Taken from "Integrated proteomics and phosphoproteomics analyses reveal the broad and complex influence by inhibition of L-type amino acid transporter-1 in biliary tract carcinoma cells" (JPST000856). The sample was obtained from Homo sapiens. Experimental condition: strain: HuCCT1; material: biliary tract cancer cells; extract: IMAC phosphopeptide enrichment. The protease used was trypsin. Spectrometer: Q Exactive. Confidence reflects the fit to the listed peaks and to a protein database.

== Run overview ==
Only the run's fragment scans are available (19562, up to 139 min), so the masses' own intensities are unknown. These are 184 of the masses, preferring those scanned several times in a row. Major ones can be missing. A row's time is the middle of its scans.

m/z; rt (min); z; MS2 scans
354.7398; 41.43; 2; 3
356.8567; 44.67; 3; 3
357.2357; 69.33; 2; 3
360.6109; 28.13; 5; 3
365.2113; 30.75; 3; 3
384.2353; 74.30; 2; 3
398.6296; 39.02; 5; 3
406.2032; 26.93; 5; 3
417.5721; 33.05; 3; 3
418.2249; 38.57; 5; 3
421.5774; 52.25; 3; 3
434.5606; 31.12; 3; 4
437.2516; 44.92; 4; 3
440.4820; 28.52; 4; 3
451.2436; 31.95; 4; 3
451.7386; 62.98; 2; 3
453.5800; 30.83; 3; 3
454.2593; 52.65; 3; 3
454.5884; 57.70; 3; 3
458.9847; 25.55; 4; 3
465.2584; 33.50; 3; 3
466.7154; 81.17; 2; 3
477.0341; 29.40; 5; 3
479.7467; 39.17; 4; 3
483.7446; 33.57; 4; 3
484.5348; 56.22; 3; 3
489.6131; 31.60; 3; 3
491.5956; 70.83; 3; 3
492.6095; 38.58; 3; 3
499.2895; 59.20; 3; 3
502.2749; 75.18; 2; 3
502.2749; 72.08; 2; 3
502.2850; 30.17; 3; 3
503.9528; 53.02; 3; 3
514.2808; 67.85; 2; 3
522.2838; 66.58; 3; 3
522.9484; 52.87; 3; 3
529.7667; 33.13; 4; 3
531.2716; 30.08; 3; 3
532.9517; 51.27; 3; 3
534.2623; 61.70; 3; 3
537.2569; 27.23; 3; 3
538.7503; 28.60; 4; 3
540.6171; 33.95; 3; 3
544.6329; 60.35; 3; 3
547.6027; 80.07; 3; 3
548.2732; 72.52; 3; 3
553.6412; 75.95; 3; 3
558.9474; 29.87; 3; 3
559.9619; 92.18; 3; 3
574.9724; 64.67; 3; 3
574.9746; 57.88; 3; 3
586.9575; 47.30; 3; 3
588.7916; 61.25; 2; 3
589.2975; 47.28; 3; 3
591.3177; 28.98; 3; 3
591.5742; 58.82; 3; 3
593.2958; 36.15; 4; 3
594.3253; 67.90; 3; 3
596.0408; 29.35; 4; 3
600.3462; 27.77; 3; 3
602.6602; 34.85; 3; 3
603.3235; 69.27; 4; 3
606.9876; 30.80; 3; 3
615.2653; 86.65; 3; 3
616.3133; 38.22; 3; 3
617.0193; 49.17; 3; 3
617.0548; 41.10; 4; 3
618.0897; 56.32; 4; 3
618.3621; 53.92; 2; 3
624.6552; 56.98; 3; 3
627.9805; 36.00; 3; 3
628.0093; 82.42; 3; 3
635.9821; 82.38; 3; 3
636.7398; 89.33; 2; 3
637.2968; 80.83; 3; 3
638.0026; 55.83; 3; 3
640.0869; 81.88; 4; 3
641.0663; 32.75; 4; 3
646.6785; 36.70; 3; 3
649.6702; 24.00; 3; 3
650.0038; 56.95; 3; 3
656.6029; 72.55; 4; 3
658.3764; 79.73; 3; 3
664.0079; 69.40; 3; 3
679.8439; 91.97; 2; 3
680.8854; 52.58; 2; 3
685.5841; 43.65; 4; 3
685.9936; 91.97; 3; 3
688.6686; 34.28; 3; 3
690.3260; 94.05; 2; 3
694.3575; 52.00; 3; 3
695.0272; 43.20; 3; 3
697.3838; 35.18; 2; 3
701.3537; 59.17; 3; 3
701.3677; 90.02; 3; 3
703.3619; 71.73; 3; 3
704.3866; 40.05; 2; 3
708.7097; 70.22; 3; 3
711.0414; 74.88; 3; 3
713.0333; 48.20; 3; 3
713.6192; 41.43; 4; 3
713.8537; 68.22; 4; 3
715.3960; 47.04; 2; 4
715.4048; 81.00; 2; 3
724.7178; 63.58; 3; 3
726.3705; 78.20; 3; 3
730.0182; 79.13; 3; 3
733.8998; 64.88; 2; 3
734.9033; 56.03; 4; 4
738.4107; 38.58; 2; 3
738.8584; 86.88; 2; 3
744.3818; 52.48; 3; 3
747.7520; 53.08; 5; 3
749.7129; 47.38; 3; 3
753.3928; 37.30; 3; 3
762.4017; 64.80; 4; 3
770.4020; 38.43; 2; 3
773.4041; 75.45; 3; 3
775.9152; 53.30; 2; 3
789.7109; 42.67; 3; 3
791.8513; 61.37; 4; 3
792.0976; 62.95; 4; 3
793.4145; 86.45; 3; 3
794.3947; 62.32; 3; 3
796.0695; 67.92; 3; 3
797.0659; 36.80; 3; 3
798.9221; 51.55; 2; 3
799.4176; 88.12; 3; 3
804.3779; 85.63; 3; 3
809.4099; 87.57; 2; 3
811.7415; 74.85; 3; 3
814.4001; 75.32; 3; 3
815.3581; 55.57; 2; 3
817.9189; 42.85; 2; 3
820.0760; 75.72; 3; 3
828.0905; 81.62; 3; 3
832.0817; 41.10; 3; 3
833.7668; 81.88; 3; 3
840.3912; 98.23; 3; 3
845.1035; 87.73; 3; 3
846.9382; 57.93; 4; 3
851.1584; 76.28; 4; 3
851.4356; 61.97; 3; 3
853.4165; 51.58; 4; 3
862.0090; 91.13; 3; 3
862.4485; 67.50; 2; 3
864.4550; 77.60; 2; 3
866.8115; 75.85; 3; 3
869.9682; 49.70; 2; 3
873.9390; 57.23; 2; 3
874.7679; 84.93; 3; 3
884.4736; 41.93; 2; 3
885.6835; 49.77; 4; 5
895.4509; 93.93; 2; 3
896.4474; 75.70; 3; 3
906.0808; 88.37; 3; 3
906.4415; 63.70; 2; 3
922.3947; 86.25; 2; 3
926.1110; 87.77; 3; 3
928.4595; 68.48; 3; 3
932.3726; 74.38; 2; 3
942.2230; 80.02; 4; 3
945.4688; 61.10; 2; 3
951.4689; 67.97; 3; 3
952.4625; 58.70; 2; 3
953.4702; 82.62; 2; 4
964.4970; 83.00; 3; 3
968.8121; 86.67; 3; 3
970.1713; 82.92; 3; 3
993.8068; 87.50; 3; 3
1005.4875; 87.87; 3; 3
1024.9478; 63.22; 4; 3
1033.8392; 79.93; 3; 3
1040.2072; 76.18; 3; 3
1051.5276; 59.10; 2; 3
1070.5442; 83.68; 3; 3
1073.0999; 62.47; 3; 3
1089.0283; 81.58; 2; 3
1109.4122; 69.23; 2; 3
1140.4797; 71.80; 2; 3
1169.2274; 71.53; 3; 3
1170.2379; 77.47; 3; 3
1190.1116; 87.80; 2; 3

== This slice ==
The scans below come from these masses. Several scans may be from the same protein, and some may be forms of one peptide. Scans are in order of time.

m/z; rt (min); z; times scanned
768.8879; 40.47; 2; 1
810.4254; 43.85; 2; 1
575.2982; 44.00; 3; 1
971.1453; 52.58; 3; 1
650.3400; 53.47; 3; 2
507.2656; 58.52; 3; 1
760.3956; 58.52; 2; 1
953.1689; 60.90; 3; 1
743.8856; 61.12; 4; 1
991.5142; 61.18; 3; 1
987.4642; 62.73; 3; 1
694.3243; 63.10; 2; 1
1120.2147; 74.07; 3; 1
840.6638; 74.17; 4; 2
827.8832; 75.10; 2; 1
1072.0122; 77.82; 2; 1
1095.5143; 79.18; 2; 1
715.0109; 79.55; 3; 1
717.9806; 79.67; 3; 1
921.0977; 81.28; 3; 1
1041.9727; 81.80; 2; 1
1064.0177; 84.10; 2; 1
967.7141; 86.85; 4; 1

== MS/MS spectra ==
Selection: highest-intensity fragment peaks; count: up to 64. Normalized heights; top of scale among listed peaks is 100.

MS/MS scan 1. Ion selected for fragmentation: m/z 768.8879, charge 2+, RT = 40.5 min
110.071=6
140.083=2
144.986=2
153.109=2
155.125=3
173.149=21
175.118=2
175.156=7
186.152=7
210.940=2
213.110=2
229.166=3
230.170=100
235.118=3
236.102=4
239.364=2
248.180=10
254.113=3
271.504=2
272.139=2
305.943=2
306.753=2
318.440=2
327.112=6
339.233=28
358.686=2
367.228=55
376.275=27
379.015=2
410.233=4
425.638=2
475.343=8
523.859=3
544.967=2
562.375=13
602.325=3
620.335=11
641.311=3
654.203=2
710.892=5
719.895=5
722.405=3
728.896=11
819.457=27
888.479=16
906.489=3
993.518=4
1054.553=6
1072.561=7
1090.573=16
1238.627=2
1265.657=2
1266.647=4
Possible peptides:
1. [+229.1629]-HPS[+79.9663]SPC[+57.0215]SVK[+229.1629] (tentative)
2. [+229.1629]-HPSS[+79.9663]PC[+57.0215]SVK[+229.1629] (tentative)
Source protein: Bromodomain-containing protein 1 (BRD1, O95696)
Identified fragments (first sequence): 110.071 imm. H | 230.170 intact tag | 339.233 a1 | 367.228 b1 | 376.275 y1 | 410.233 y5^2 | 475.343 y2 | 562.375 y3 | 620.335 b4-H3PO4 | 719.895 prec-H3PO4^2 | 722.405 y4 | 819.457 y5 | 888.479 y6-H2O | 906.489 y6 | 1072.561 y8-H3PO4

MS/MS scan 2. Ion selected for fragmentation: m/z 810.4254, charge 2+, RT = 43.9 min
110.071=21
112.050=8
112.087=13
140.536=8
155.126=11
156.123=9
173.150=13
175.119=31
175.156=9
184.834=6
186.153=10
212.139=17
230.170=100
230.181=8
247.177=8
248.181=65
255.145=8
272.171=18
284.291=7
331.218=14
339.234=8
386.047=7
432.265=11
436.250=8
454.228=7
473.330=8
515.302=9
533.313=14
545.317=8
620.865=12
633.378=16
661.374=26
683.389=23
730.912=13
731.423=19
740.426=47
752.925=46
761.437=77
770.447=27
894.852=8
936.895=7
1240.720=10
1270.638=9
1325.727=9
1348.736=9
Possible peptides:
1. [+229.1629]-TTTQPPRGS[+79.9663]IPR (confident)
Source protein: Protein FAM241B (FAM241B, Q96D05)
Identified fragments: 112.087 imm. R-NH3 | 175.119 y1 | 230.170 intact tag | 255.145 y2-NH3 | 272.171 y2 | 331.218 b1 | 432.265 b2 | 515.302 b3-H2O | 533.313 b3 | 633.378 a4 | 661.374 b4 | 761.437 prec-H3PO4^2

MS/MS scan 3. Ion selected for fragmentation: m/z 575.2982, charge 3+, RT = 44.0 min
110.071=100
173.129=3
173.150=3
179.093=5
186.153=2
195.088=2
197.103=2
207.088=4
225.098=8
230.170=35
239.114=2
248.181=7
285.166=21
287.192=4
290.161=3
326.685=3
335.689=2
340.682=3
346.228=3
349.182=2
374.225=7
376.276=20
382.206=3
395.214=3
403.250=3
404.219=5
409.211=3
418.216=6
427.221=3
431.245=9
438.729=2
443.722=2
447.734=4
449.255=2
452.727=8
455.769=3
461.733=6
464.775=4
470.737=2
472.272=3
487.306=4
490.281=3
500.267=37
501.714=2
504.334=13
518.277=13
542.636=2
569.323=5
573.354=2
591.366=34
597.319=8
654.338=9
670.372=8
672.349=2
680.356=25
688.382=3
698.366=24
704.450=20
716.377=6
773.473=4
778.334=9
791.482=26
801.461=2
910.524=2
Possible peptides:
1. [+229.1629]-GSGS[+79.9663]PTHSLSQK[+229.1629] (fairly confident)
Source protein: Protein PIMREG (PIMREG, Q9BSJ6)
Identified fragments: 110.071 imm. H | 197.103 internal-HS-CO | 207.088 internal-HS-H2O | 225.098 internal-HS | 230.170 intact tag | 239.114 internal-TH | 287.192 b1 | 346.228 a2 | 374.225 b2 | 376.276 y1 | 403.250 a3 | 418.216 b7-H3PO4^2 | 431.245 b3 | 455.769 y6-H2O^2 | 461.733 b8-H3PO4^2 | 464.775 y6^2 | 487.306 y2-NH3 | 500.267 b4-H3PO4 | 501.714 b8-H2O^2 | 504.334 y2 | 518.277 b9-H3PO4^2 | 542.636 prec-H3PO4^3 | 573.354 y3-H2O | 591.366 y3 | 597.319 b5-H3PO4 | 698.366 b6-H3PO4 | 704.450 y4 | 773.473 y5-H2O | 778.334 b6-H2O | 791.482 y5 | 910.524 y6-H2O

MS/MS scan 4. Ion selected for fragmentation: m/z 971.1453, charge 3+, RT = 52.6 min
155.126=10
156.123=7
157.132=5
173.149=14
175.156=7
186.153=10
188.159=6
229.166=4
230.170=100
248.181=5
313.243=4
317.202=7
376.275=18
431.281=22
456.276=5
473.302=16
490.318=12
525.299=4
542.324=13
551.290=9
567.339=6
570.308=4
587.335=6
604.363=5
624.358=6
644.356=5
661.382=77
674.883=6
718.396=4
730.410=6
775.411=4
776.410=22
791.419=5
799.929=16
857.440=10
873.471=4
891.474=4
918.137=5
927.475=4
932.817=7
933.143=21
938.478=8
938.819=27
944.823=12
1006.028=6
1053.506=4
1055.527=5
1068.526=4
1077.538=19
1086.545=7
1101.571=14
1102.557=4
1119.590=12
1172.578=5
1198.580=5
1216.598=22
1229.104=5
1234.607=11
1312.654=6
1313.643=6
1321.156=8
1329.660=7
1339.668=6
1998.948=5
Possible peptides:
1. [+229.1629]-SRSTTELDDYS[+79.9663]TNK[+229.1629]NGNNK[+229.1629] (doubtful)
2. [+229.1629]-SRSTTELDDYST[+79.9663]NK[+229.1629]NGNNK[+229.1629] (doubtful)
3. [+229.1629]-SRSTTELDDY[+79.9663]STNK[+229.1629]NGNNK[+229.1629] (doubtful)
Source protein: LIM domain only protein 7 (LMO7, Q8WWI1)
Identified fragments (first sequence): 230.170 intact tag | 317.202 b1 | 376.275 y1 | 456.276 b2-NH3 | 473.302 b2 | 490.318 y2 | 542.324 b3-H2O | 551.290 b8-H2O^2 | 587.335 y3-NH3 | 604.363 y3 | 644.356 b4-NH3 | 661.382 b4 | 891.474 b6 | 1101.571 b8-H2O | 1102.557 b8-NH3 | 1119.590 b8 | 1216.598 b9-H2O | 1234.607 b9

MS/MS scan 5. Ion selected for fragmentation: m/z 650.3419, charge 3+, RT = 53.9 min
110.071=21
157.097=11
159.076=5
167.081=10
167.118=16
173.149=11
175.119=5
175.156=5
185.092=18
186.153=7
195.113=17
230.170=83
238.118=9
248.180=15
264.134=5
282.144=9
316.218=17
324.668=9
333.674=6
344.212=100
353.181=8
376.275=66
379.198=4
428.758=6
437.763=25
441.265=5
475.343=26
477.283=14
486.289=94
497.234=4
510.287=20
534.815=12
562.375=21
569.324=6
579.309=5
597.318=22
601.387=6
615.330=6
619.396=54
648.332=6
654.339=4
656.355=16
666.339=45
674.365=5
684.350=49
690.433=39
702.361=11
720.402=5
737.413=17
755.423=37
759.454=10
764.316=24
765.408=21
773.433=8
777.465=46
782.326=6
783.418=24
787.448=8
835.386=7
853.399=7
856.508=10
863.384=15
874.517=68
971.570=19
Possible peptides:
1. [+229.1629]-NPS[+79.9663]SSVPPPSAGSVK[+229.1629] (leaning)
2. [+229.1629]-NPSSS[+79.9663]VPPPSAGSVK[+229.1629] (doubtful)
3. [+229.1629]-NPSS[+79.9663]SVPPPSAGSVK[+229.1629] (doubtful)
Source protein: LIM domain only protein 7 (LMO7, Q8WWI1)
Identified fragments (first sequence): 157.097 internal-PS-CO | 159.076 internal-SA | 167.081 internal-PS-H2O | 167.118 internal-PP-CO | 185.092 internal-PS | 195.113 internal-PP | 230.170 intact tag | 264.134 internal-PPS-H2O | 282.144 internal-PPS | 316.218 a1 | 344.212 b1 | 353.181 internal-PPSA | 376.275 y1 | 379.198 internal-PPPS | 428.758 y7-H2O^2 | 437.763 y7^2 | 441.265 b2 | 475.343 y2 | 477.283 y8-H2O^2 | 486.289 y8^2 | 497.234 internal-PPSAGS | 510.287 b3-H3PO4 | 534.815 y9^2 | 562.375 y3 | 597.318 b4-H3PO4 | 601.387 y4-H2O | 619.396 y4 | 684.350 b5-H3PO4 | 690.433 y5 | 759.454 y6-H2O | 764.316 b5-H2O | 777.465 y6 | 782.326 b5 | 783.418 b6-H3PO4 | 856.508 y7-H2O | 863.384 b6-H2O | 874.517 y7 | 971.570 y8

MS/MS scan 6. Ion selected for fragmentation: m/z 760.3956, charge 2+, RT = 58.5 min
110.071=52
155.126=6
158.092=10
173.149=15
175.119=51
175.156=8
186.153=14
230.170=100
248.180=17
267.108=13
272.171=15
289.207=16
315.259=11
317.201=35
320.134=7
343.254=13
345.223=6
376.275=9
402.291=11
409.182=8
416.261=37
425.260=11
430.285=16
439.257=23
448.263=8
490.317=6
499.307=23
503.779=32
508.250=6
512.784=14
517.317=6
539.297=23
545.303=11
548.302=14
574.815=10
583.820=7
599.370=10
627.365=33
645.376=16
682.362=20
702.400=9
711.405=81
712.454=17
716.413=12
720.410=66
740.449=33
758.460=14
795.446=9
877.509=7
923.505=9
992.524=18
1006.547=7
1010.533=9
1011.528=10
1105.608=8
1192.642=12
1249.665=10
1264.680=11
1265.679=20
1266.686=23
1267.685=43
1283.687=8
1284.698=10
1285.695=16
Possible peptides:
1. [+229.1629]-SLS[+79.9663]QIHEAAVR (confident)
Source protein: Myoferlin (MYOF, Q9NZM1)
Identified fragments: 110.071 imm. H | 158.092 y1-NH3 | 175.119 y1 | 230.170 intact tag | 267.108 internal-HE | 289.207 a1 | 317.201 b1 | 345.223 y3 | 402.291 a2 | 409.182 internal-HEAA | 416.261 y4 | 430.285 b2 | 439.257 b6-H3PO4^2 | 499.307 b3-H3PO4 | 503.779 b7-H3PO4^2 | 508.250 internal-QIHE | 539.297 b8-H3PO4^2 | 545.303 y5 | 574.815 b9-H3PO4^2 | 627.365 b4-H3PO4 | 682.362 y6 | 711.405 prec-H3PO4^2 | 740.449 b5-H3PO4 | 795.446 y7 | 877.509 b6-H3PO4 | 923.505 y8 | 992.524 y9-H3PO4 | 1006.547 b7-H3PO4 | 1105.608 y10-H3PO4

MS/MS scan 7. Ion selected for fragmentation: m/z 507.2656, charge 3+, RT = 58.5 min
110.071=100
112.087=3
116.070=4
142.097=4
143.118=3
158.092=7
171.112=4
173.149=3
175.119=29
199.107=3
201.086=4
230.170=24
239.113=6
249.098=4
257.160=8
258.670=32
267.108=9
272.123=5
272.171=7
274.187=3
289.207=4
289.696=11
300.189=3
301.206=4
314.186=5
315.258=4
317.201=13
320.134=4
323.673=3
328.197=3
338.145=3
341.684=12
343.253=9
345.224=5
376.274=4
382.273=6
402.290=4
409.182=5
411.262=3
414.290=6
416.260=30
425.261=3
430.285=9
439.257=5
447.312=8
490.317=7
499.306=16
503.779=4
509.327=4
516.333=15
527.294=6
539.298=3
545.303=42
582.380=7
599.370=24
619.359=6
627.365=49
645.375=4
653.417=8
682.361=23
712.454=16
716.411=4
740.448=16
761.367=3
Same neutral mass as scan 6, in a different charge state and at about the same time. Shared peaks include scan 6's b1, b2, y1, y3, y4, y5 and y6.
Possible peptides:
1. [+229.1629]-SLS[+79.9663]QIHEAAVR (confident)
Source protein: Myoferlin (MYOF, Q9NZM1)
Identified fragments: 110.071 imm. H | 112.087 imm. R-NH3 | 143.118 internal-AV-CO | 158.092 y1-NH3 | 171.112 internal-AV | 175.119 y1 | 201.086 internal-EA | 230.170 intact tag | 239.113 internal-HE-CO | 249.098 internal-HE-H2O | 257.160 y2-NH3 | 267.108 internal-HE | 272.123 internal-EAA | 274.187 y2 | 289.207 a1 | 317.201 b1 | 320.134 internal-HEA-H2O | 328.197 y3-NH3 | 338.145 internal-HEA | 341.684 y6^2 | 345.224 y3 | 402.290 a2 | 409.182 internal-HEAA | 416.260 y4 | 430.285 b2 | 439.257 b6-H3PO4^2 | 499.306 b3-H3PO4 | 503.779 b7-H3PO4^2 | 527.294 y5-H2O | 539.298 b8-H3PO4^2 | 545.303 y5 | 627.365 b4-H3PO4 | 682.361 y6 | 740.448 b5-H3PO4

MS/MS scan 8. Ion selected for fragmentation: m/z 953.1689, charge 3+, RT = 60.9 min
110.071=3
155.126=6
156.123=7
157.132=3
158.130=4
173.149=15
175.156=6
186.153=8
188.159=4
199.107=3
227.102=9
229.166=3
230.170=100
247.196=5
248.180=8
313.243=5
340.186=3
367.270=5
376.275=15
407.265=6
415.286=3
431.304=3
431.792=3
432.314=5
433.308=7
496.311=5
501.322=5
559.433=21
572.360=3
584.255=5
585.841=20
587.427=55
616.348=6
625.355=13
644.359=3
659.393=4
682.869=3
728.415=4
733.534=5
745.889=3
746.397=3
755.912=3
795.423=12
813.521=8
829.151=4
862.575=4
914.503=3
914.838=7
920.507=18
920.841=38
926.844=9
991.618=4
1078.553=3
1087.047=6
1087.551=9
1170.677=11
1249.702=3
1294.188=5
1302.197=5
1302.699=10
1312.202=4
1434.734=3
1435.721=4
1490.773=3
Possible peptides:
1. [+229.1629]-K[+229.1629]PEIEDVGS[+79.9663]DEEEEK[+229.1629]K[+229.1629] (confident)
Source protein: Heat shock protein HSP 90-alpha (HSP90AA1, P07900) (or a close relative)
Identified fragments: 199.107 internal-PE-CO | 227.102 internal-PE | 230.170 intact tag | 340.186 internal-PEI | 367.270 y2^2 | 376.275 y1 | 407.265 b3^2 | 431.792 y3^2 | 496.311 y4^2 | 559.433 a1 | 584.255 internal-PEIED | 585.841 b6^2 | 587.427 b1 | 616.348 y6-H2O^2 | 625.355 y6^2 | 682.869 y7^2 | 733.534 y2 | 745.889 y9-H3PO4^2 | 746.397 y9-H3PO4^2 13C | 755.912 b10-H3PO4^2 | 795.423 y10-H3PO4^2 | 813.521 b3 | 862.575 y3 | 920.507 prec-H3PO4^3 | 920.841 prec-H3PO4^3 13C | 991.618 y4 | 1087.047 y15-H3PO4^2 | 1087.551 y15-H3PO4^2 13C | 1170.677 b6 | 1249.702 y6 | 1490.773 y9-H3PO4

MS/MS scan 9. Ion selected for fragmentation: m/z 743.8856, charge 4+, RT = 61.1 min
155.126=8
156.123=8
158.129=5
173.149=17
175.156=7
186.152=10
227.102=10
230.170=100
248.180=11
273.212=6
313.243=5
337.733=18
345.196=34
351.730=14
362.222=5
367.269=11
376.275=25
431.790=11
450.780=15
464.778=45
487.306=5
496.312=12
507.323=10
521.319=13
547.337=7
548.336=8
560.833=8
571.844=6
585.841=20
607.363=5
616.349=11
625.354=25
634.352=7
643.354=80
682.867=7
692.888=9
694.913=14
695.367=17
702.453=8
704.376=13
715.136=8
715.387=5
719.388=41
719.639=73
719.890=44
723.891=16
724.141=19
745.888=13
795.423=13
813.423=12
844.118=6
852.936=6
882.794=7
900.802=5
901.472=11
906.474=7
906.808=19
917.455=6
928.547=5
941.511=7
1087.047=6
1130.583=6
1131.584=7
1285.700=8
Relative to scan 8, this peptide measures about 115.03 Da heavier. Shared peaks include that scan's y1, y2^2, y3^2, y4^2, y6^2 and y7^2. Shifted by that mass, divided by the ion's charge: scan 8's b1 to 702.453 (b2 here), b3 to 928.547 (b4 here), b3^2 to 464.778 (b4^2 here), b6 to 1285.700 (b7 here), b6^2 to 643.354 (b7^2 here).
Possible peptides:
1. [+229.1629]-DK[+229.1629]PEIEDVGS[+79.9663]DEEEEK[+229.1629]K[+229.1629] (confident)
Source protein: Heat shock protein HSP 90-alpha (HSP90AA1, P07900) (or a close relative)
Identified fragments: 227.102 internal-PE | 230.170 intact tag | 345.196 b1 | 351.730 b2^2 | 367.269 y2^2 | 376.275 y1 | 431.790 y3^2 | 464.778 b4^2 | 487.306 y4-H2O^2 | 496.312 y4^2 | 521.319 b5^2 | 560.833 y5^2 | 585.841 b6^2 | 616.349 y6-H2O^2 | 625.354 y6^2 | 634.352 b7-H2O^2 | 643.354 b7^2 | 682.867 y7^2 | 692.888 b8^2 | 702.453 b2 | 719.388 prec-H3PO4^4 | 719.639 prec-H3PO4^4 13C | 719.890 prec-H3PO4^4 13C2 | 745.888 y9-H3PO4^2 | 795.423 y10-H3PO4^2 | 813.423 b11-H3PO4^2 | 852.936 y11-H3PO4^2 | 917.455 y12-H3PO4^2 | 928.547 b4 | 1087.047 y15-H3PO4^2 | 1285.700 b7

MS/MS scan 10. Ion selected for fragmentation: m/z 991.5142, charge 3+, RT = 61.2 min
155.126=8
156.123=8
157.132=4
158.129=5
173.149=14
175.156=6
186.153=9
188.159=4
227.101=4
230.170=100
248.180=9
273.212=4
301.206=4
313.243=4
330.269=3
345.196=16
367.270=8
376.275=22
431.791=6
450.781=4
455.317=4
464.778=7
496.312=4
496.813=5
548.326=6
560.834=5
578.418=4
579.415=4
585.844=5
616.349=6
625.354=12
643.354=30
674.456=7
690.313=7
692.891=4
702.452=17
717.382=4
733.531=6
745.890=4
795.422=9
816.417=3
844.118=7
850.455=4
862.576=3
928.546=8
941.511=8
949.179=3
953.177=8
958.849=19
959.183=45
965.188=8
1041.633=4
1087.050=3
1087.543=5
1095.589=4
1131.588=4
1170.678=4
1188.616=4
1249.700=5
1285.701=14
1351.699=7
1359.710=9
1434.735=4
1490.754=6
The same neutral mass as scan 9, in a different charge state and at about the same time. Shared peaks include scan 9's b7^2, b8^2, y1, y2^2, y3^2, y4^2, y5^2 and y6^2.
Possible peptides:
1. [+229.1629]-DK[+229.1629]PEIEDVGS[+79.9663]DEEEEK[+229.1629]K[+229.1629] (confident)
Source protein: Heat shock protein HSP 90-alpha (HSP90AA1, P07900) (or a close relative)
Identified fragments: 227.101 internal-PE | 230.170 intact tag | 345.196 b1 | 367.270 y2^2 | 376.275 y1 | 431.791 y3^2 | 455.317 internal-K[+229.1629]P | 464.778 b4^2 | 496.312 y4^2 | 496.813 y4^2 13C | 560.834 y5^2 | 585.844 b6^2 | 616.349 y6-H2O^2 | 625.354 y6^2 | 643.354 b7^2 | 674.456 a2 | 692.891 b8^2 | 702.452 b2 | 717.382 y8-H3PO4^2 | 733.531 y2 | 745.890 y9-H3PO4^2 | 795.422 y10-H3PO4^2 | 862.576 y3 | 928.546 b4 | 958.849 prec-H3PO4^3 | 959.183 prec-H3PO4^3 13C | 1041.633 b5 | 1087.050 y15-H3PO4^2 | 1087.543 y15-H3PO4^2 13C | 1170.678 b6 | 1249.700 y6 | 1285.701 b7

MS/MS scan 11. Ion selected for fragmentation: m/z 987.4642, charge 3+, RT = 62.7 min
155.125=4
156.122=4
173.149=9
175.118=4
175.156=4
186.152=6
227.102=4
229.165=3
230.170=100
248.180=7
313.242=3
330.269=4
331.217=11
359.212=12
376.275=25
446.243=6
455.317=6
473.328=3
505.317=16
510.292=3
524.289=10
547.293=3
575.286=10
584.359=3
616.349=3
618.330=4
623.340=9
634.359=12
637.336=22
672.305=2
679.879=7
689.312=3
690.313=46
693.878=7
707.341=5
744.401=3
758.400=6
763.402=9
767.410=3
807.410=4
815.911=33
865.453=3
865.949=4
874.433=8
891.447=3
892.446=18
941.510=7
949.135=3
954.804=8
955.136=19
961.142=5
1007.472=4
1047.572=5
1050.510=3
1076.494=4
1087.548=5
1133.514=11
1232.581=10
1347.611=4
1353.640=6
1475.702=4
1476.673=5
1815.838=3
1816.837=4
Possible peptides:
1. [+229.1629]-ESEDK[+229.1629]PEIEDVGS[+79.9663]DEEEEK[+229.1629] (confident)
Source protein: Heat shock protein HSP 90-alpha (HSP90AA1, P07900)
Identified fragments: 227.102 internal-PE | 230.170 intact tag | 331.217 a1 | 359.212 b1 | 376.275 y1 | 446.243 b2 | 455.317 internal-K[+229.1629]P | 505.317 y2 | 524.289 b5^2 | 547.293 a3 | 575.286 b3 | 584.359 internal-K[+229.1629]PE | 616.349 y3-H2O | 634.359 y3 | 637.336 b7^2 | 672.305 b4-H2O | 690.313 b4 | 693.878 b8^2 | 758.400 b9^2 | 763.402 y4 | 815.911 b10^2 | 865.453 b11^2 | 865.949 b11^2 13C | 874.433 y5-H2O | 892.446 y5 | 954.804 prec-H3PO4^3 | 955.136 prec-H3PO4^3 13C | 1007.472 y6 | 1047.572 b5 | 1050.510 b15-H3PO4^2 | 1076.494 y7-H3PO4 | 1133.514 y8-H3PO4 | 1232.581 y9-H3PO4 | 1347.611 y10-H3PO4 | 1815.838 y14-H3PO4 | 1816.837 y14-H3PO4 13C

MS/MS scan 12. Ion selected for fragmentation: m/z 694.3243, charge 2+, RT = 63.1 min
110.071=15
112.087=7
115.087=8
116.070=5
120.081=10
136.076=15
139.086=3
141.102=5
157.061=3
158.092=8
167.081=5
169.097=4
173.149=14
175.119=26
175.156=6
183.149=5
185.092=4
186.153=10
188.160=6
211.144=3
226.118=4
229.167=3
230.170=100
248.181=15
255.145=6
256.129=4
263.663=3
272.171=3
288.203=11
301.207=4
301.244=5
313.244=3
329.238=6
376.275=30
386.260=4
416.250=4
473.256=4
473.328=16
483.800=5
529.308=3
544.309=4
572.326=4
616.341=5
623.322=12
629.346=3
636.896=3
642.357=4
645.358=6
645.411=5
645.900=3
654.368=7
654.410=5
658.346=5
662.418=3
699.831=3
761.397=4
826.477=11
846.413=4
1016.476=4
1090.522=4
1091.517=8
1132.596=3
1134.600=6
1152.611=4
Possible peptides:
1. [+229.1629]-WQNMGTS[+79.9663]VR (tentative)
2. [+229.1629]-WQNMGT[+79.9663]SVR (doubtful)
Source protein: Protein PIMREG (PIMREG, Q9BSJ6)
Identified fragments (first sequence): 112.087 imm. R-NH3 | 158.092 y1-NH3 | 175.119 y1 | 230.170 intact tag | 416.250 b1 | 544.309 b2 | 658.346 b3 | 846.413 b5 | 1016.476 b7-H3PO4

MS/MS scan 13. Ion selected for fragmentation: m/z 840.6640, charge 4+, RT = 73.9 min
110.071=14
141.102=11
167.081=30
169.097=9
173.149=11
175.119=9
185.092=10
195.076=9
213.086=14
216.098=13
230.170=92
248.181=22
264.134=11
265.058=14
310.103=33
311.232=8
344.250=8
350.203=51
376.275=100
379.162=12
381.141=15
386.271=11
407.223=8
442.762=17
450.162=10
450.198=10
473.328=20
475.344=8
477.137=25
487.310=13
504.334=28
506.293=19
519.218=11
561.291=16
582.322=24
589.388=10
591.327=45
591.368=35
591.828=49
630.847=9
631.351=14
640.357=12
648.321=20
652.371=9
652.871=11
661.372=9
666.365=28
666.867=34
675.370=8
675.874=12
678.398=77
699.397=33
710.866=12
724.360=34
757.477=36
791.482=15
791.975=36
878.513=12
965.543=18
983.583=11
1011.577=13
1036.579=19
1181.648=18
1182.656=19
Possible peptides:
1. [+229.1629]-RTPN[+0.9840]NVVS[+79.9663]T[+79.9663]PAPSPDASQLASSLSSQK[+229.1629] via the M+1 peak (fairly confident)
Source protein: LIM domain only protein 7 (LMO7, Q8WWI1)
Identified fragments: 230.170 intact tag | 350.203 b4^2 | 376.275 y1 | 386.271 b1 | 407.223 b5^2 | 504.334 y2 | 506.293 b7^2 | 591.368 y3 | 630.847 y10-NH3^2 | 631.351 y10-NH3^2 13C | 661.372 y4-NH3 | 678.398 y4 | 699.397 b4 | 791.482 y5 | 878.513 y6 | 965.543 y7 | 983.583 a7 | 1011.577 b7 | 1036.579 y8

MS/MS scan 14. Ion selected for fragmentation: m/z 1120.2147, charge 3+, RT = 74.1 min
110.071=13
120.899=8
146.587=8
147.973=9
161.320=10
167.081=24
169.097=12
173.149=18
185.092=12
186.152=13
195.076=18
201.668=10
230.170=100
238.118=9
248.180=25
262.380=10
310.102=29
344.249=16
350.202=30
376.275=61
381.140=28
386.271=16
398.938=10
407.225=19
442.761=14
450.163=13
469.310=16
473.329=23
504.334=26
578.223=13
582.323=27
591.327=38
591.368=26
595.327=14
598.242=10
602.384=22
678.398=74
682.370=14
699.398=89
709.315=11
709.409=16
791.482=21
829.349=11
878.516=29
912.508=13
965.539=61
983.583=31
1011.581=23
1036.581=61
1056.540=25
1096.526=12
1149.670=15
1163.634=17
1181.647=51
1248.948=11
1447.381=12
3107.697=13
Possible peptides:
1. [+229.1629]-RTPNNVVSTPAPS[+79.9663]PDAS[+79.9663]QLASSLSSQK[+229.1629] via the M+1 peak (doubtful)
2. [+229.1629]-RT[+79.9663]PNNVVSTPAPS[+79.9663]PDASQLASSLSSQK[+229.1629] via the M+1 peak (doubtful)
3. [+229.1629]-RT[+79.9663]PNNVVST[+79.9663]PAPSPDASQLASSLSSQK[+229.1629] via the M+1 peak (doubtful)
4. [+229.1629]-RTPNNVVST[+79.9663]PAPS[+79.9663]PDASQLASSLSSQK[+229.1629] via the M+1 peak (doubtful)
Source protein: LIM domain only protein 7 (LMO7, Q8WWI1), if the peptide is right
Identified fragments (first sequence): 230.170 intact tag | 376.275 y1 | 386.271 b1 | 469.310 b2-H2O | 504.334 y2 | 591.327 b9-NH3^2 | 591.368 y3 | 678.398 y4 | 791.482 y5 | 878.516 y6 | 965.539 y7 | 1036.581 y8 | 1149.670 y9 | 1181.647 b9-NH3

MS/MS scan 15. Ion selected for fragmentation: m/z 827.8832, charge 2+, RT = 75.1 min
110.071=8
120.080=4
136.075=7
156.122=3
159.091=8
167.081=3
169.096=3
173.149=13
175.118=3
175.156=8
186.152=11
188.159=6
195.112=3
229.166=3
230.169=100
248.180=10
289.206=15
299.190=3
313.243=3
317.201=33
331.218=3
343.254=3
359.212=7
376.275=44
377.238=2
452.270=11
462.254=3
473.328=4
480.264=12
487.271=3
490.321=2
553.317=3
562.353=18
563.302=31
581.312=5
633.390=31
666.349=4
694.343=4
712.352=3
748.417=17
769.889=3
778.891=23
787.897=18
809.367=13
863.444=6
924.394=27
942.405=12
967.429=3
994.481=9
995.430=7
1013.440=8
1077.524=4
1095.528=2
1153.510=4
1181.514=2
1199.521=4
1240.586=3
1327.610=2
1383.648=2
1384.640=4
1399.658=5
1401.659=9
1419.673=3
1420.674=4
Possible peptides:
1. [+229.1629]-SYT[+79.9663]MDDAWK[+229.1629] (confident)
Source protein: LIM domain only protein 7 (LMO7, Q8WWI1)
Identified fragments: 136.075 imm. Y | 159.091 imm. W | 230.169 intact tag | 289.206 a1 | 317.201 b1 | 376.275 y1 | 452.270 a2 | 462.254 b2-H2O | 480.264 b2 | 562.353 y2 | 563.302 b3-H3PO4 | 633.390 y3 | 694.343 b4-H3PO4 | 748.417 y4 | 778.891 prec-H3PO4^2 | 809.367 b5-H3PO4 | 863.444 y5 | 924.394 b6-H3PO4 | 994.481 y6 | 995.430 b7-H3PO4 | 1077.524 y7-H3PO4 | 1181.514 b8-H3PO4 | 1240.586 y8-H3PO4

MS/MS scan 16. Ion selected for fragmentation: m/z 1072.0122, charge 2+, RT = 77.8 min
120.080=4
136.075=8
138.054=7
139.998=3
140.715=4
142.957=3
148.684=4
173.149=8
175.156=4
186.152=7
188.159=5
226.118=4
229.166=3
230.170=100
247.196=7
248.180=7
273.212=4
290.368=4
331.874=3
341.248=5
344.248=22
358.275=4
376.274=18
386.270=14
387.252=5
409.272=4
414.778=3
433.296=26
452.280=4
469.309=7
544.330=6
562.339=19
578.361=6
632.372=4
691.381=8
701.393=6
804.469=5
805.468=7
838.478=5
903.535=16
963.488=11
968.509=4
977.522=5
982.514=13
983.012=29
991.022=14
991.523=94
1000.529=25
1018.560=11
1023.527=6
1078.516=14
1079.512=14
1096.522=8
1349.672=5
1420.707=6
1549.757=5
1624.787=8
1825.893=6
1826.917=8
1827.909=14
Possible peptides:
1. [+229.1629]-RM[+15.9949]YS[+79.9663]FDDVLEEGK[+229.1629] (confident)
Source protein: LIM domain only protein 7 (LMO7, Q8WWI1)
Identified fragments: 120.080 imm. F | 136.075 imm. Y | 230.170 intact tag | 358.275 a1 | 376.274 y1 | 386.270 b1 | 433.296 y2 | 469.309 b2-CH4SO | 544.330 y3-H2O | 562.339 y3 | 632.372 b3-CH4SO | 691.381 y4 | 804.469 y5 | 903.535 y6 | 1018.560 y7 | 1349.672 y10-H3PO4

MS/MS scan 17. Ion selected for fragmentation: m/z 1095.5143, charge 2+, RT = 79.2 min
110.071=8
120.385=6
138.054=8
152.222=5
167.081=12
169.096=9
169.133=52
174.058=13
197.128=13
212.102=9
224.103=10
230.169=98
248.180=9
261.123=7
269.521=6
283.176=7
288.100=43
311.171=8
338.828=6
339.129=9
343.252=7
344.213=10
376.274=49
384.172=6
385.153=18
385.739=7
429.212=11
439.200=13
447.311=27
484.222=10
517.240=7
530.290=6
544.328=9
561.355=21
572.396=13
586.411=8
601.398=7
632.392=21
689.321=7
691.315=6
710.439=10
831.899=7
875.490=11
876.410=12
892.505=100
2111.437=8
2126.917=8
Possible peptides:
1. [+42.0106]-MNPVYS[+79.9663]PGSSGVPYANAK[+229.1629] (tentative)
2. [+42.0106]-MNPVYSPGSS[+79.9663]GVPYANAK[+229.1629] (doubtful)
3. [+42.0106]-MNPVYSPGS[+79.9663]SGVPYANAK[+229.1629] (doubtful)
Source protein: Myelin-associated neurite-outgrowth inhibitor (FAM168B, A1KXE4)
Identified fragments (first sequence): 169.133 internal-PV-CO | 174.058 b1 | 197.128 internal-PV | 212.102 internal-NP | 230.169 intact tag | 261.123 internal-PY | 288.100 b2 | 311.171 internal-NPV | 376.274 y1 | 385.153 b3 | 447.311 y2 | 484.222 b4 | 517.240 internal-PYANA | 544.328 y3-NH3 | 561.355 y3 | 632.392 y4 | 892.505 y6

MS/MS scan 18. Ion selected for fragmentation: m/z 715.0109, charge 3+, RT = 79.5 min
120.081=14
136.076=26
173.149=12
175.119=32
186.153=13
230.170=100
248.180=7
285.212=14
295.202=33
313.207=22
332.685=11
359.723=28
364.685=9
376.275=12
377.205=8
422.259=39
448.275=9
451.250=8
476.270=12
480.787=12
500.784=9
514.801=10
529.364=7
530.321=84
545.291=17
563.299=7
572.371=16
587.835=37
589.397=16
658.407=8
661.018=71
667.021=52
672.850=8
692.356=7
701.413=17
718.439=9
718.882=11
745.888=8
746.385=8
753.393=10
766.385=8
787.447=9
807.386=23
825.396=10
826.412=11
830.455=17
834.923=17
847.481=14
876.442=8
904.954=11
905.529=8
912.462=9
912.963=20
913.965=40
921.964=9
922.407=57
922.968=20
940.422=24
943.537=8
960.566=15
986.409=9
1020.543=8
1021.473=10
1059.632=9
Possible peptides:
1. [+229.1629]-M[+15.9949]YS[+79.9663]FDDVLEEGK[+229.1629]R (confident)
Source protein: LIM domain only protein 7 (LMO7, Q8WWI1)
Identified fragments: 120.081 imm. F | 136.076 imm. Y | 175.119 y1 | 230.170 intact tag | 295.202 y3^2 | 359.723 y4^2 | 377.205 b1 | 476.270 b2-CH4SO | 480.787 y6^2 | 530.321 y7^2 | 572.371 y3-NH3 | 587.835 y8^2 | 589.397 y3 | 701.413 y4-NH3 | 718.439 y4 | 718.882 y10^2 | 753.393 y11-H3PO4^2 | 830.455 y5-NH3 | 834.923 y12-H3PO4^2 | 847.481 y5 | 943.537 y6-NH3 | 960.566 y6 | 986.409 b6-H3PO4 | 1059.632 y7

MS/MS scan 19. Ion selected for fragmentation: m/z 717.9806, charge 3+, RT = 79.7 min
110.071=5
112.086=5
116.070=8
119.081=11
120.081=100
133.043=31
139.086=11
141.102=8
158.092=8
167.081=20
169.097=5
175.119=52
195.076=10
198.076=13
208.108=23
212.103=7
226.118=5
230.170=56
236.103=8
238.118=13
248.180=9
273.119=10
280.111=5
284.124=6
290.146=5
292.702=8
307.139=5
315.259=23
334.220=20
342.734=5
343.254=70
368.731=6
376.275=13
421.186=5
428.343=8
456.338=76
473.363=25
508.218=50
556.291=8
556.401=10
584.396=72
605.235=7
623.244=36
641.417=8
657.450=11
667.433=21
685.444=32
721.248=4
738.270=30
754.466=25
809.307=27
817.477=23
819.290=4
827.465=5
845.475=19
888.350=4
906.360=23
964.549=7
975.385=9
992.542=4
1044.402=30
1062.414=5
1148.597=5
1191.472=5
Possible peptides:
1. [+229.1629]-LLQTC[+57.0215]FSS[+79.9663]PADDSMDR (fairly confident)
2. [+229.1629]-LLQTC[+57.0215]FS[+79.9663]SPADDSMDR (doubtful)
Source protein: Hsp70-binding protein 1 (HSPBP1, Q9NZL4)
Identified fragments (first sequence): 112.086 imm. R-NH3 | 120.081 imm. F | 133.043 imm. C(cam) | 141.102 internal-PA-CO | 158.092 y1-NH3 | 169.097 internal-PA | 175.119 y1 | 230.170 intact tag | 273.119 y2-NH3 | 284.124 internal-PAD | 290.146 y2 | 315.259 a1 | 343.254 b1 | 421.186 y3 | 428.343 a2 | 456.338 b2 | 508.218 y4 | 556.401 a3 | 584.396 b3 | 605.235 y5-H2O | 623.244 y5 | 657.450 a4 | 667.433 b4-H2O | 685.444 b4 | 721.248 y6-NH3 | 738.270 y6 | 809.307 y7 | 817.477 a5 | 827.465 b5-H2O | 845.475 b5 | 888.350 y8-H2O | 906.360 y8 | 964.549 a6 | 975.385 y9-H3PO4 | 992.542 b6 | 1062.414 y10-H3PO4 | 1148.597 b8-H3PO4

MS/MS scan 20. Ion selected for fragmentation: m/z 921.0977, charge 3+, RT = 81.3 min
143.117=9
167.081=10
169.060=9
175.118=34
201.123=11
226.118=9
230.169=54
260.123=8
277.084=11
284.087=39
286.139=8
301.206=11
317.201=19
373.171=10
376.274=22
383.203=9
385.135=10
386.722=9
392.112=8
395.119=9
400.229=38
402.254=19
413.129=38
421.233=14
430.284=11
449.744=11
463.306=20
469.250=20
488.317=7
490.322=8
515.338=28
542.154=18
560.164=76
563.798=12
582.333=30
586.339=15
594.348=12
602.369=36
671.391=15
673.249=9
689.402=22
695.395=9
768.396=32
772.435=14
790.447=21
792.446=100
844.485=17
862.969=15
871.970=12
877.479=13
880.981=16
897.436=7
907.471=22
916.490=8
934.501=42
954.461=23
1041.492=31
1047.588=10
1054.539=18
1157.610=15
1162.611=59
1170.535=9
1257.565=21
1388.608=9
Possible peptides:
1. [+229.1629]-ATLSSTSGLDLMSESGEGEIS[+79.9663]PQR (confident)
Source protein: LIM domain only protein 7 (LMO7, Q8WWI1)
Identified fragments: 175.118 y1 | 201.123 internal-LS | 226.118 internal-PQ | 230.169 intact tag | 286.139 internal-GLD | 301.206 b1 | 373.171 internal-SGLD | 383.203 y3-NH3 | 400.229 y3 | 402.254 b2 | 469.250 y4-H3PO4 | 515.338 b3 | 582.333 y5-H3PO4 | 602.369 b4 | 671.391 b5-H2O | 689.402 b5 | 768.396 y7-H3PO4 | 772.435 b6-H2O | 790.447 b6 | 877.479 b7 | 897.436 y8-H3PO4 | 916.490 b8-H2O | 934.501 b8 | 954.461 y9-H3PO4 | 1041.492 y10-H3PO4 | 1047.588 b9 | 1162.611 b10 | 1170.535 y11-H3PO4 | 1257.565 y12-H3PO4 | 1388.608 y13-H3PO4

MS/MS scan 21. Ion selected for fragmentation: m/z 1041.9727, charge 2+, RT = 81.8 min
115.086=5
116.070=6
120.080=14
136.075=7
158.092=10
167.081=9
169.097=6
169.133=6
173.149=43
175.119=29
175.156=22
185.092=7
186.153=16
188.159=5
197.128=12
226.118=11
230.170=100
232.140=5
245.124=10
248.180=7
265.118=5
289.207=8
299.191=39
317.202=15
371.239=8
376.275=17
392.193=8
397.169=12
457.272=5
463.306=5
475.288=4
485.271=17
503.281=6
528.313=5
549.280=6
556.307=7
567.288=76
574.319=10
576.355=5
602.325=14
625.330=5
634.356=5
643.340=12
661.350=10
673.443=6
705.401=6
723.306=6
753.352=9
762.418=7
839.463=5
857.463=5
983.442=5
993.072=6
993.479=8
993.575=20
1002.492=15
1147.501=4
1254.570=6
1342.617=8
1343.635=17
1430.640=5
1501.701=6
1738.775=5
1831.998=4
Possible peptides:
1. [+229.1629]-SWAS[+79.9663]PVYTEADGTFSR (leaning)
2. [+229.1629]-S[+79.9663]WASPVYTEADGTFSR (doubtful)
3. [+229.1629]-SWASPVY[+79.9663]TEADGTFSR (doubtful)
Source protein: a variant or close relative of LIM domain only protein 7 (LMO7, Q8WWI1)
Identified fragments (first sequence): 120.080 imm. F | 136.075 imm. Y | 158.092 y1-NH3 | 175.119 y1 | 230.170 intact tag | 245.124 y2-NH3 | 289.207 a1 | 317.202 b1 | 392.193 y3-NH3 | 475.288 a2 | 485.271 b2-H2O | 503.281 b2 | 549.280 y5-H2O | 556.307 b3-H2O | 567.288 y5 | 574.319 b3 | 643.340 b4-H3PO4 | 723.306 b4-H2O | 753.352 y7 | 839.463 b6-H3PO4 | 983.442 y9 | 1342.617 y12

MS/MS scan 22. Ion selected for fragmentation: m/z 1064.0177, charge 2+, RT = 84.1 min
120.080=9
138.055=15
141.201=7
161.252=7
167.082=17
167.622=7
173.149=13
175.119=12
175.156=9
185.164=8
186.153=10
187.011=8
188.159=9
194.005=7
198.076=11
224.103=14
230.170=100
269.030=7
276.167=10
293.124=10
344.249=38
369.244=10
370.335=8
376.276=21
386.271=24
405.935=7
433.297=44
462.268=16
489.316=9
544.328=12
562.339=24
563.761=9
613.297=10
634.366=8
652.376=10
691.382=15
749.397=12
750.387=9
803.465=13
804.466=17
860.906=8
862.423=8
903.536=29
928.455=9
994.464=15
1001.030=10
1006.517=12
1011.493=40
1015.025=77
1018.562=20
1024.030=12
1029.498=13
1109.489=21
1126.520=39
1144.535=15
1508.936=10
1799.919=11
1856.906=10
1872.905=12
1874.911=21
Compared with scan 16, the neutral mass is about 15.99 Da lighter. The peaks in common include scan 16's b1, y1, y2, y3, y4, y5, y6 and y7.
Possible peptides:
1. [+229.1629]-RMYS[+79.9663]FDDVLEEGK[+229.1629] (confident)
Source protein: LIM domain only protein 7 (LMO7, Q8WWI1)
Identified fragments: 120.080 imm. F | 230.170 intact tag | 376.276 y1 | 386.271 b1 | 433.297 y2 | 489.316 a2 | 544.328 y3-H2O | 562.339 y3 | 563.761 b7-H3PO4^2 | 613.297 b8-H3PO4^2 | 652.376 a3 | 691.382 y4 | 749.397 b4-H3PO4 | 804.466 y5 | 903.536 y6 | 1011.493 b6-H3PO4 | 1015.025 prec-H3PO4^2 | 1018.562 y7 | 1126.520 b7-H3PO4

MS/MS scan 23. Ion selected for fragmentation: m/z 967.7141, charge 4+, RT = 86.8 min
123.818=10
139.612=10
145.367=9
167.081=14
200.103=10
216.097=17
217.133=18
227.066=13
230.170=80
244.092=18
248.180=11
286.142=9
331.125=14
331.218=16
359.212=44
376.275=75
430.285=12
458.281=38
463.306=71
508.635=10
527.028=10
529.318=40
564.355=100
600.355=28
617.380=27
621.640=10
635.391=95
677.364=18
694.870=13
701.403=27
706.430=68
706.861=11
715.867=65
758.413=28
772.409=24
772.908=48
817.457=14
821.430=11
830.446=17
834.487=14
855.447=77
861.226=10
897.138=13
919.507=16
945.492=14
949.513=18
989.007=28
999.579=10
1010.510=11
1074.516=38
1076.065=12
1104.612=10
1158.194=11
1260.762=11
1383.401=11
Possible peptides:
1. [+229.1629]-EVAATEEDVTRLPS[+79.9663]PTS[+79.9663]PFSSLSQDQAATSK[+229.1629] (tentative)
2. [+229.1629]-EVAATEEDVTRLPS[+79.9663]PTSPFSSLS[+79.9663]QDQAATSK[+229.1629] (doubtful)
3. [+229.1629]-EVAATEEDVTRLPS[+79.9663]PTSPFS[+79.9663]SLSQDQAATSK[+229.1629] (doubtful)
4. [+229.1629]-EVAATEEDVTRLPS[+79.9663]PTSPFSS[+79.9663]LSQDQAATSK[+229.1629] (doubtful)
Source protein: LIM domain only protein 7 (LMO7, Q8WWI1)
Identified fragments (first sequence): 200.103 internal-QA | 216.097 internal-SQ | 230.170 intact tag | 244.092 internal-QD | 331.125 internal-SQD | 331.218 a1 | 359.212 b1 | 376.275 y1 | 430.285 a2 | 458.281 b2 | 463.306 y2 | 529.318 b3 | 564.355 y3 | 600.355 b4 | 617.380 y4-H2O | 635.391 y4 | 701.403 b5 | 706.430 y5 | 706.861 b11-H2O^2 | 715.867 b11^2 | 772.409 b12^2 | 817.457 y6-NH3 | 830.446 b6 | 834.487 y6 | 855.447 b14-H3PO4^2 | 949.513 y7 | 1074.516 b8

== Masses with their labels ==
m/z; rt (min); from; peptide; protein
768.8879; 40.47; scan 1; [+229.1629]-HPS[+79.9663]SPC[+57.0215]SVK[+229.1629] (site uncertain); BRD1
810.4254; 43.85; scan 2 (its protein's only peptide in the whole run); [+229.1629]-TTTQPPRGS[+79.9663]IPR; FAM241B (rests on one peptide)
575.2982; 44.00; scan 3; [+229.1629]-GSGS[+79.9663]PTHSLSQK[+229.1629]; PIMREG
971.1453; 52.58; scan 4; [+229.1629]-SRSTTELDDYS[+79.9663]TNK[+229.1629]NGNNK[+229.1629] (site uncertain); LMO7
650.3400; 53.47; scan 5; [+229.1629]-NPS[+79.9663]SSVPPPSAGSVK[+229.1629] (site uncertain); LMO7
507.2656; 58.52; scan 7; [+229.1629]-SLS[+79.9663]QIHEAAVR; MYOF
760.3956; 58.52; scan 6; [+229.1629]-SLS[+79.9663]QIHEAAVR; MYOF
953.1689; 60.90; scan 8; [+229.1629]-K[+229.1629]PEIEDVGS[+79.9663]DEEEEK[+229.1629]K[+229.1629]; HSP90AA1 (or a close relative)
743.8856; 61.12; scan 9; [+229.1629]-DK[+229.1629]PEIEDVGS[+79.9663]DEEEEK[+229.1629]K[+229.1629]; HSP90AA1 (or a close relative)
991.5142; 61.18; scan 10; [+229.1629]-DK[+229.1629]PEIEDVGS[+79.9663]DEEEEK[+229.1629]K[+229.1629]; HSP90AA1 (or a close relative)
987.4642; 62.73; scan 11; [+229.1629]-ESEDK[+229.1629]PEIEDVGS[+79.9663]DEEEEK[+229.1629]; HSP90AA1
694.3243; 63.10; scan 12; [+229.1629]-WQNMGTS[+79.9663]VR (site uncertain); PIMREG
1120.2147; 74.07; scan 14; [+229.1629]-RTPNNVVSTPAPS[+79.9663]PDAS[+79.9663]QLASSLSSQK[+229.1629] via the M+1 peak (only a guess); LMO7, if the peptide is right
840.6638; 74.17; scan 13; [+229.1629]-RTPN[+0.9840]NVVS[+79.9663]T[+79.9663]PAPSPDASQLASSLSSQK[+229.1629] via the M+1 peak; LMO7
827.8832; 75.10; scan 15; [+229.1629]-SYT[+79.9663]MDDAWK[+229.1629]; LMO7
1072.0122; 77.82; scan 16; [+229.1629]-RM[+15.9949]YS[+79.9663]FDDVLEEGK[+229.1629]; LMO7
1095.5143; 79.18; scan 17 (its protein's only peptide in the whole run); [+42.0106]-MNPVYS[+79.9663]PGSSGVPYANAK[+229.1629] (site uncertain); FAM168B (rests on one peptide)
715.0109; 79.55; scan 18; [+229.1629]-M[+15.9949]YS[+79.9663]FDDVLEEGK[+229.1629]R; LMO7
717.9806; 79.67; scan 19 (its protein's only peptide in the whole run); [+229.1629]-LLQTC[+57.0215]FSS[+79.9663]PADDSMDR (site uncertain); HSPBP1 (rests on one peptide)
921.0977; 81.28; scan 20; [+229.1629]-ATLSSTSGLDLMSESGEGEIS[+79.9663]PQR; LMO7
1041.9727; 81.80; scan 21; [+229.1629]-SWAS[+79.9663]PVYTEADGTFSR (site uncertain); a variant or close relative of LMO7
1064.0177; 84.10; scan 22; [+229.1629]-RMYS[+79.9663]FDDVLEEGK[+229.1629]; LMO7
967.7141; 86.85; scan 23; [+229.1629]-EVAATEEDVTRLPS[+79.9663]PTS[+79.9663]PFSSLSQDQAATSK[+229.1629] (site uncertain); LMO7

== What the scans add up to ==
- Scans 3 and 12: 2 peptides of Protein PIMREG (PIMREG, Q9BSJ6). These scans cover residues 5-13 and 128-139 of its 248 residues.
- Scans 4, 5, 13, 15, 16, 18, 20, 21, 22 and 23: 9 peptides of LIM domain only protein 7 (LMO7, Q8WWI1) or of its close relatives. Scan 14 may belong here too.
- Scans 8, 9, 10 and 11: 3 peptides of Heat shock protein HSP 90-alpha (HSP90AA1, P07900). These scans cover residues 251-270 of its 732 residues. 2 of the peptides could also come from a close relative.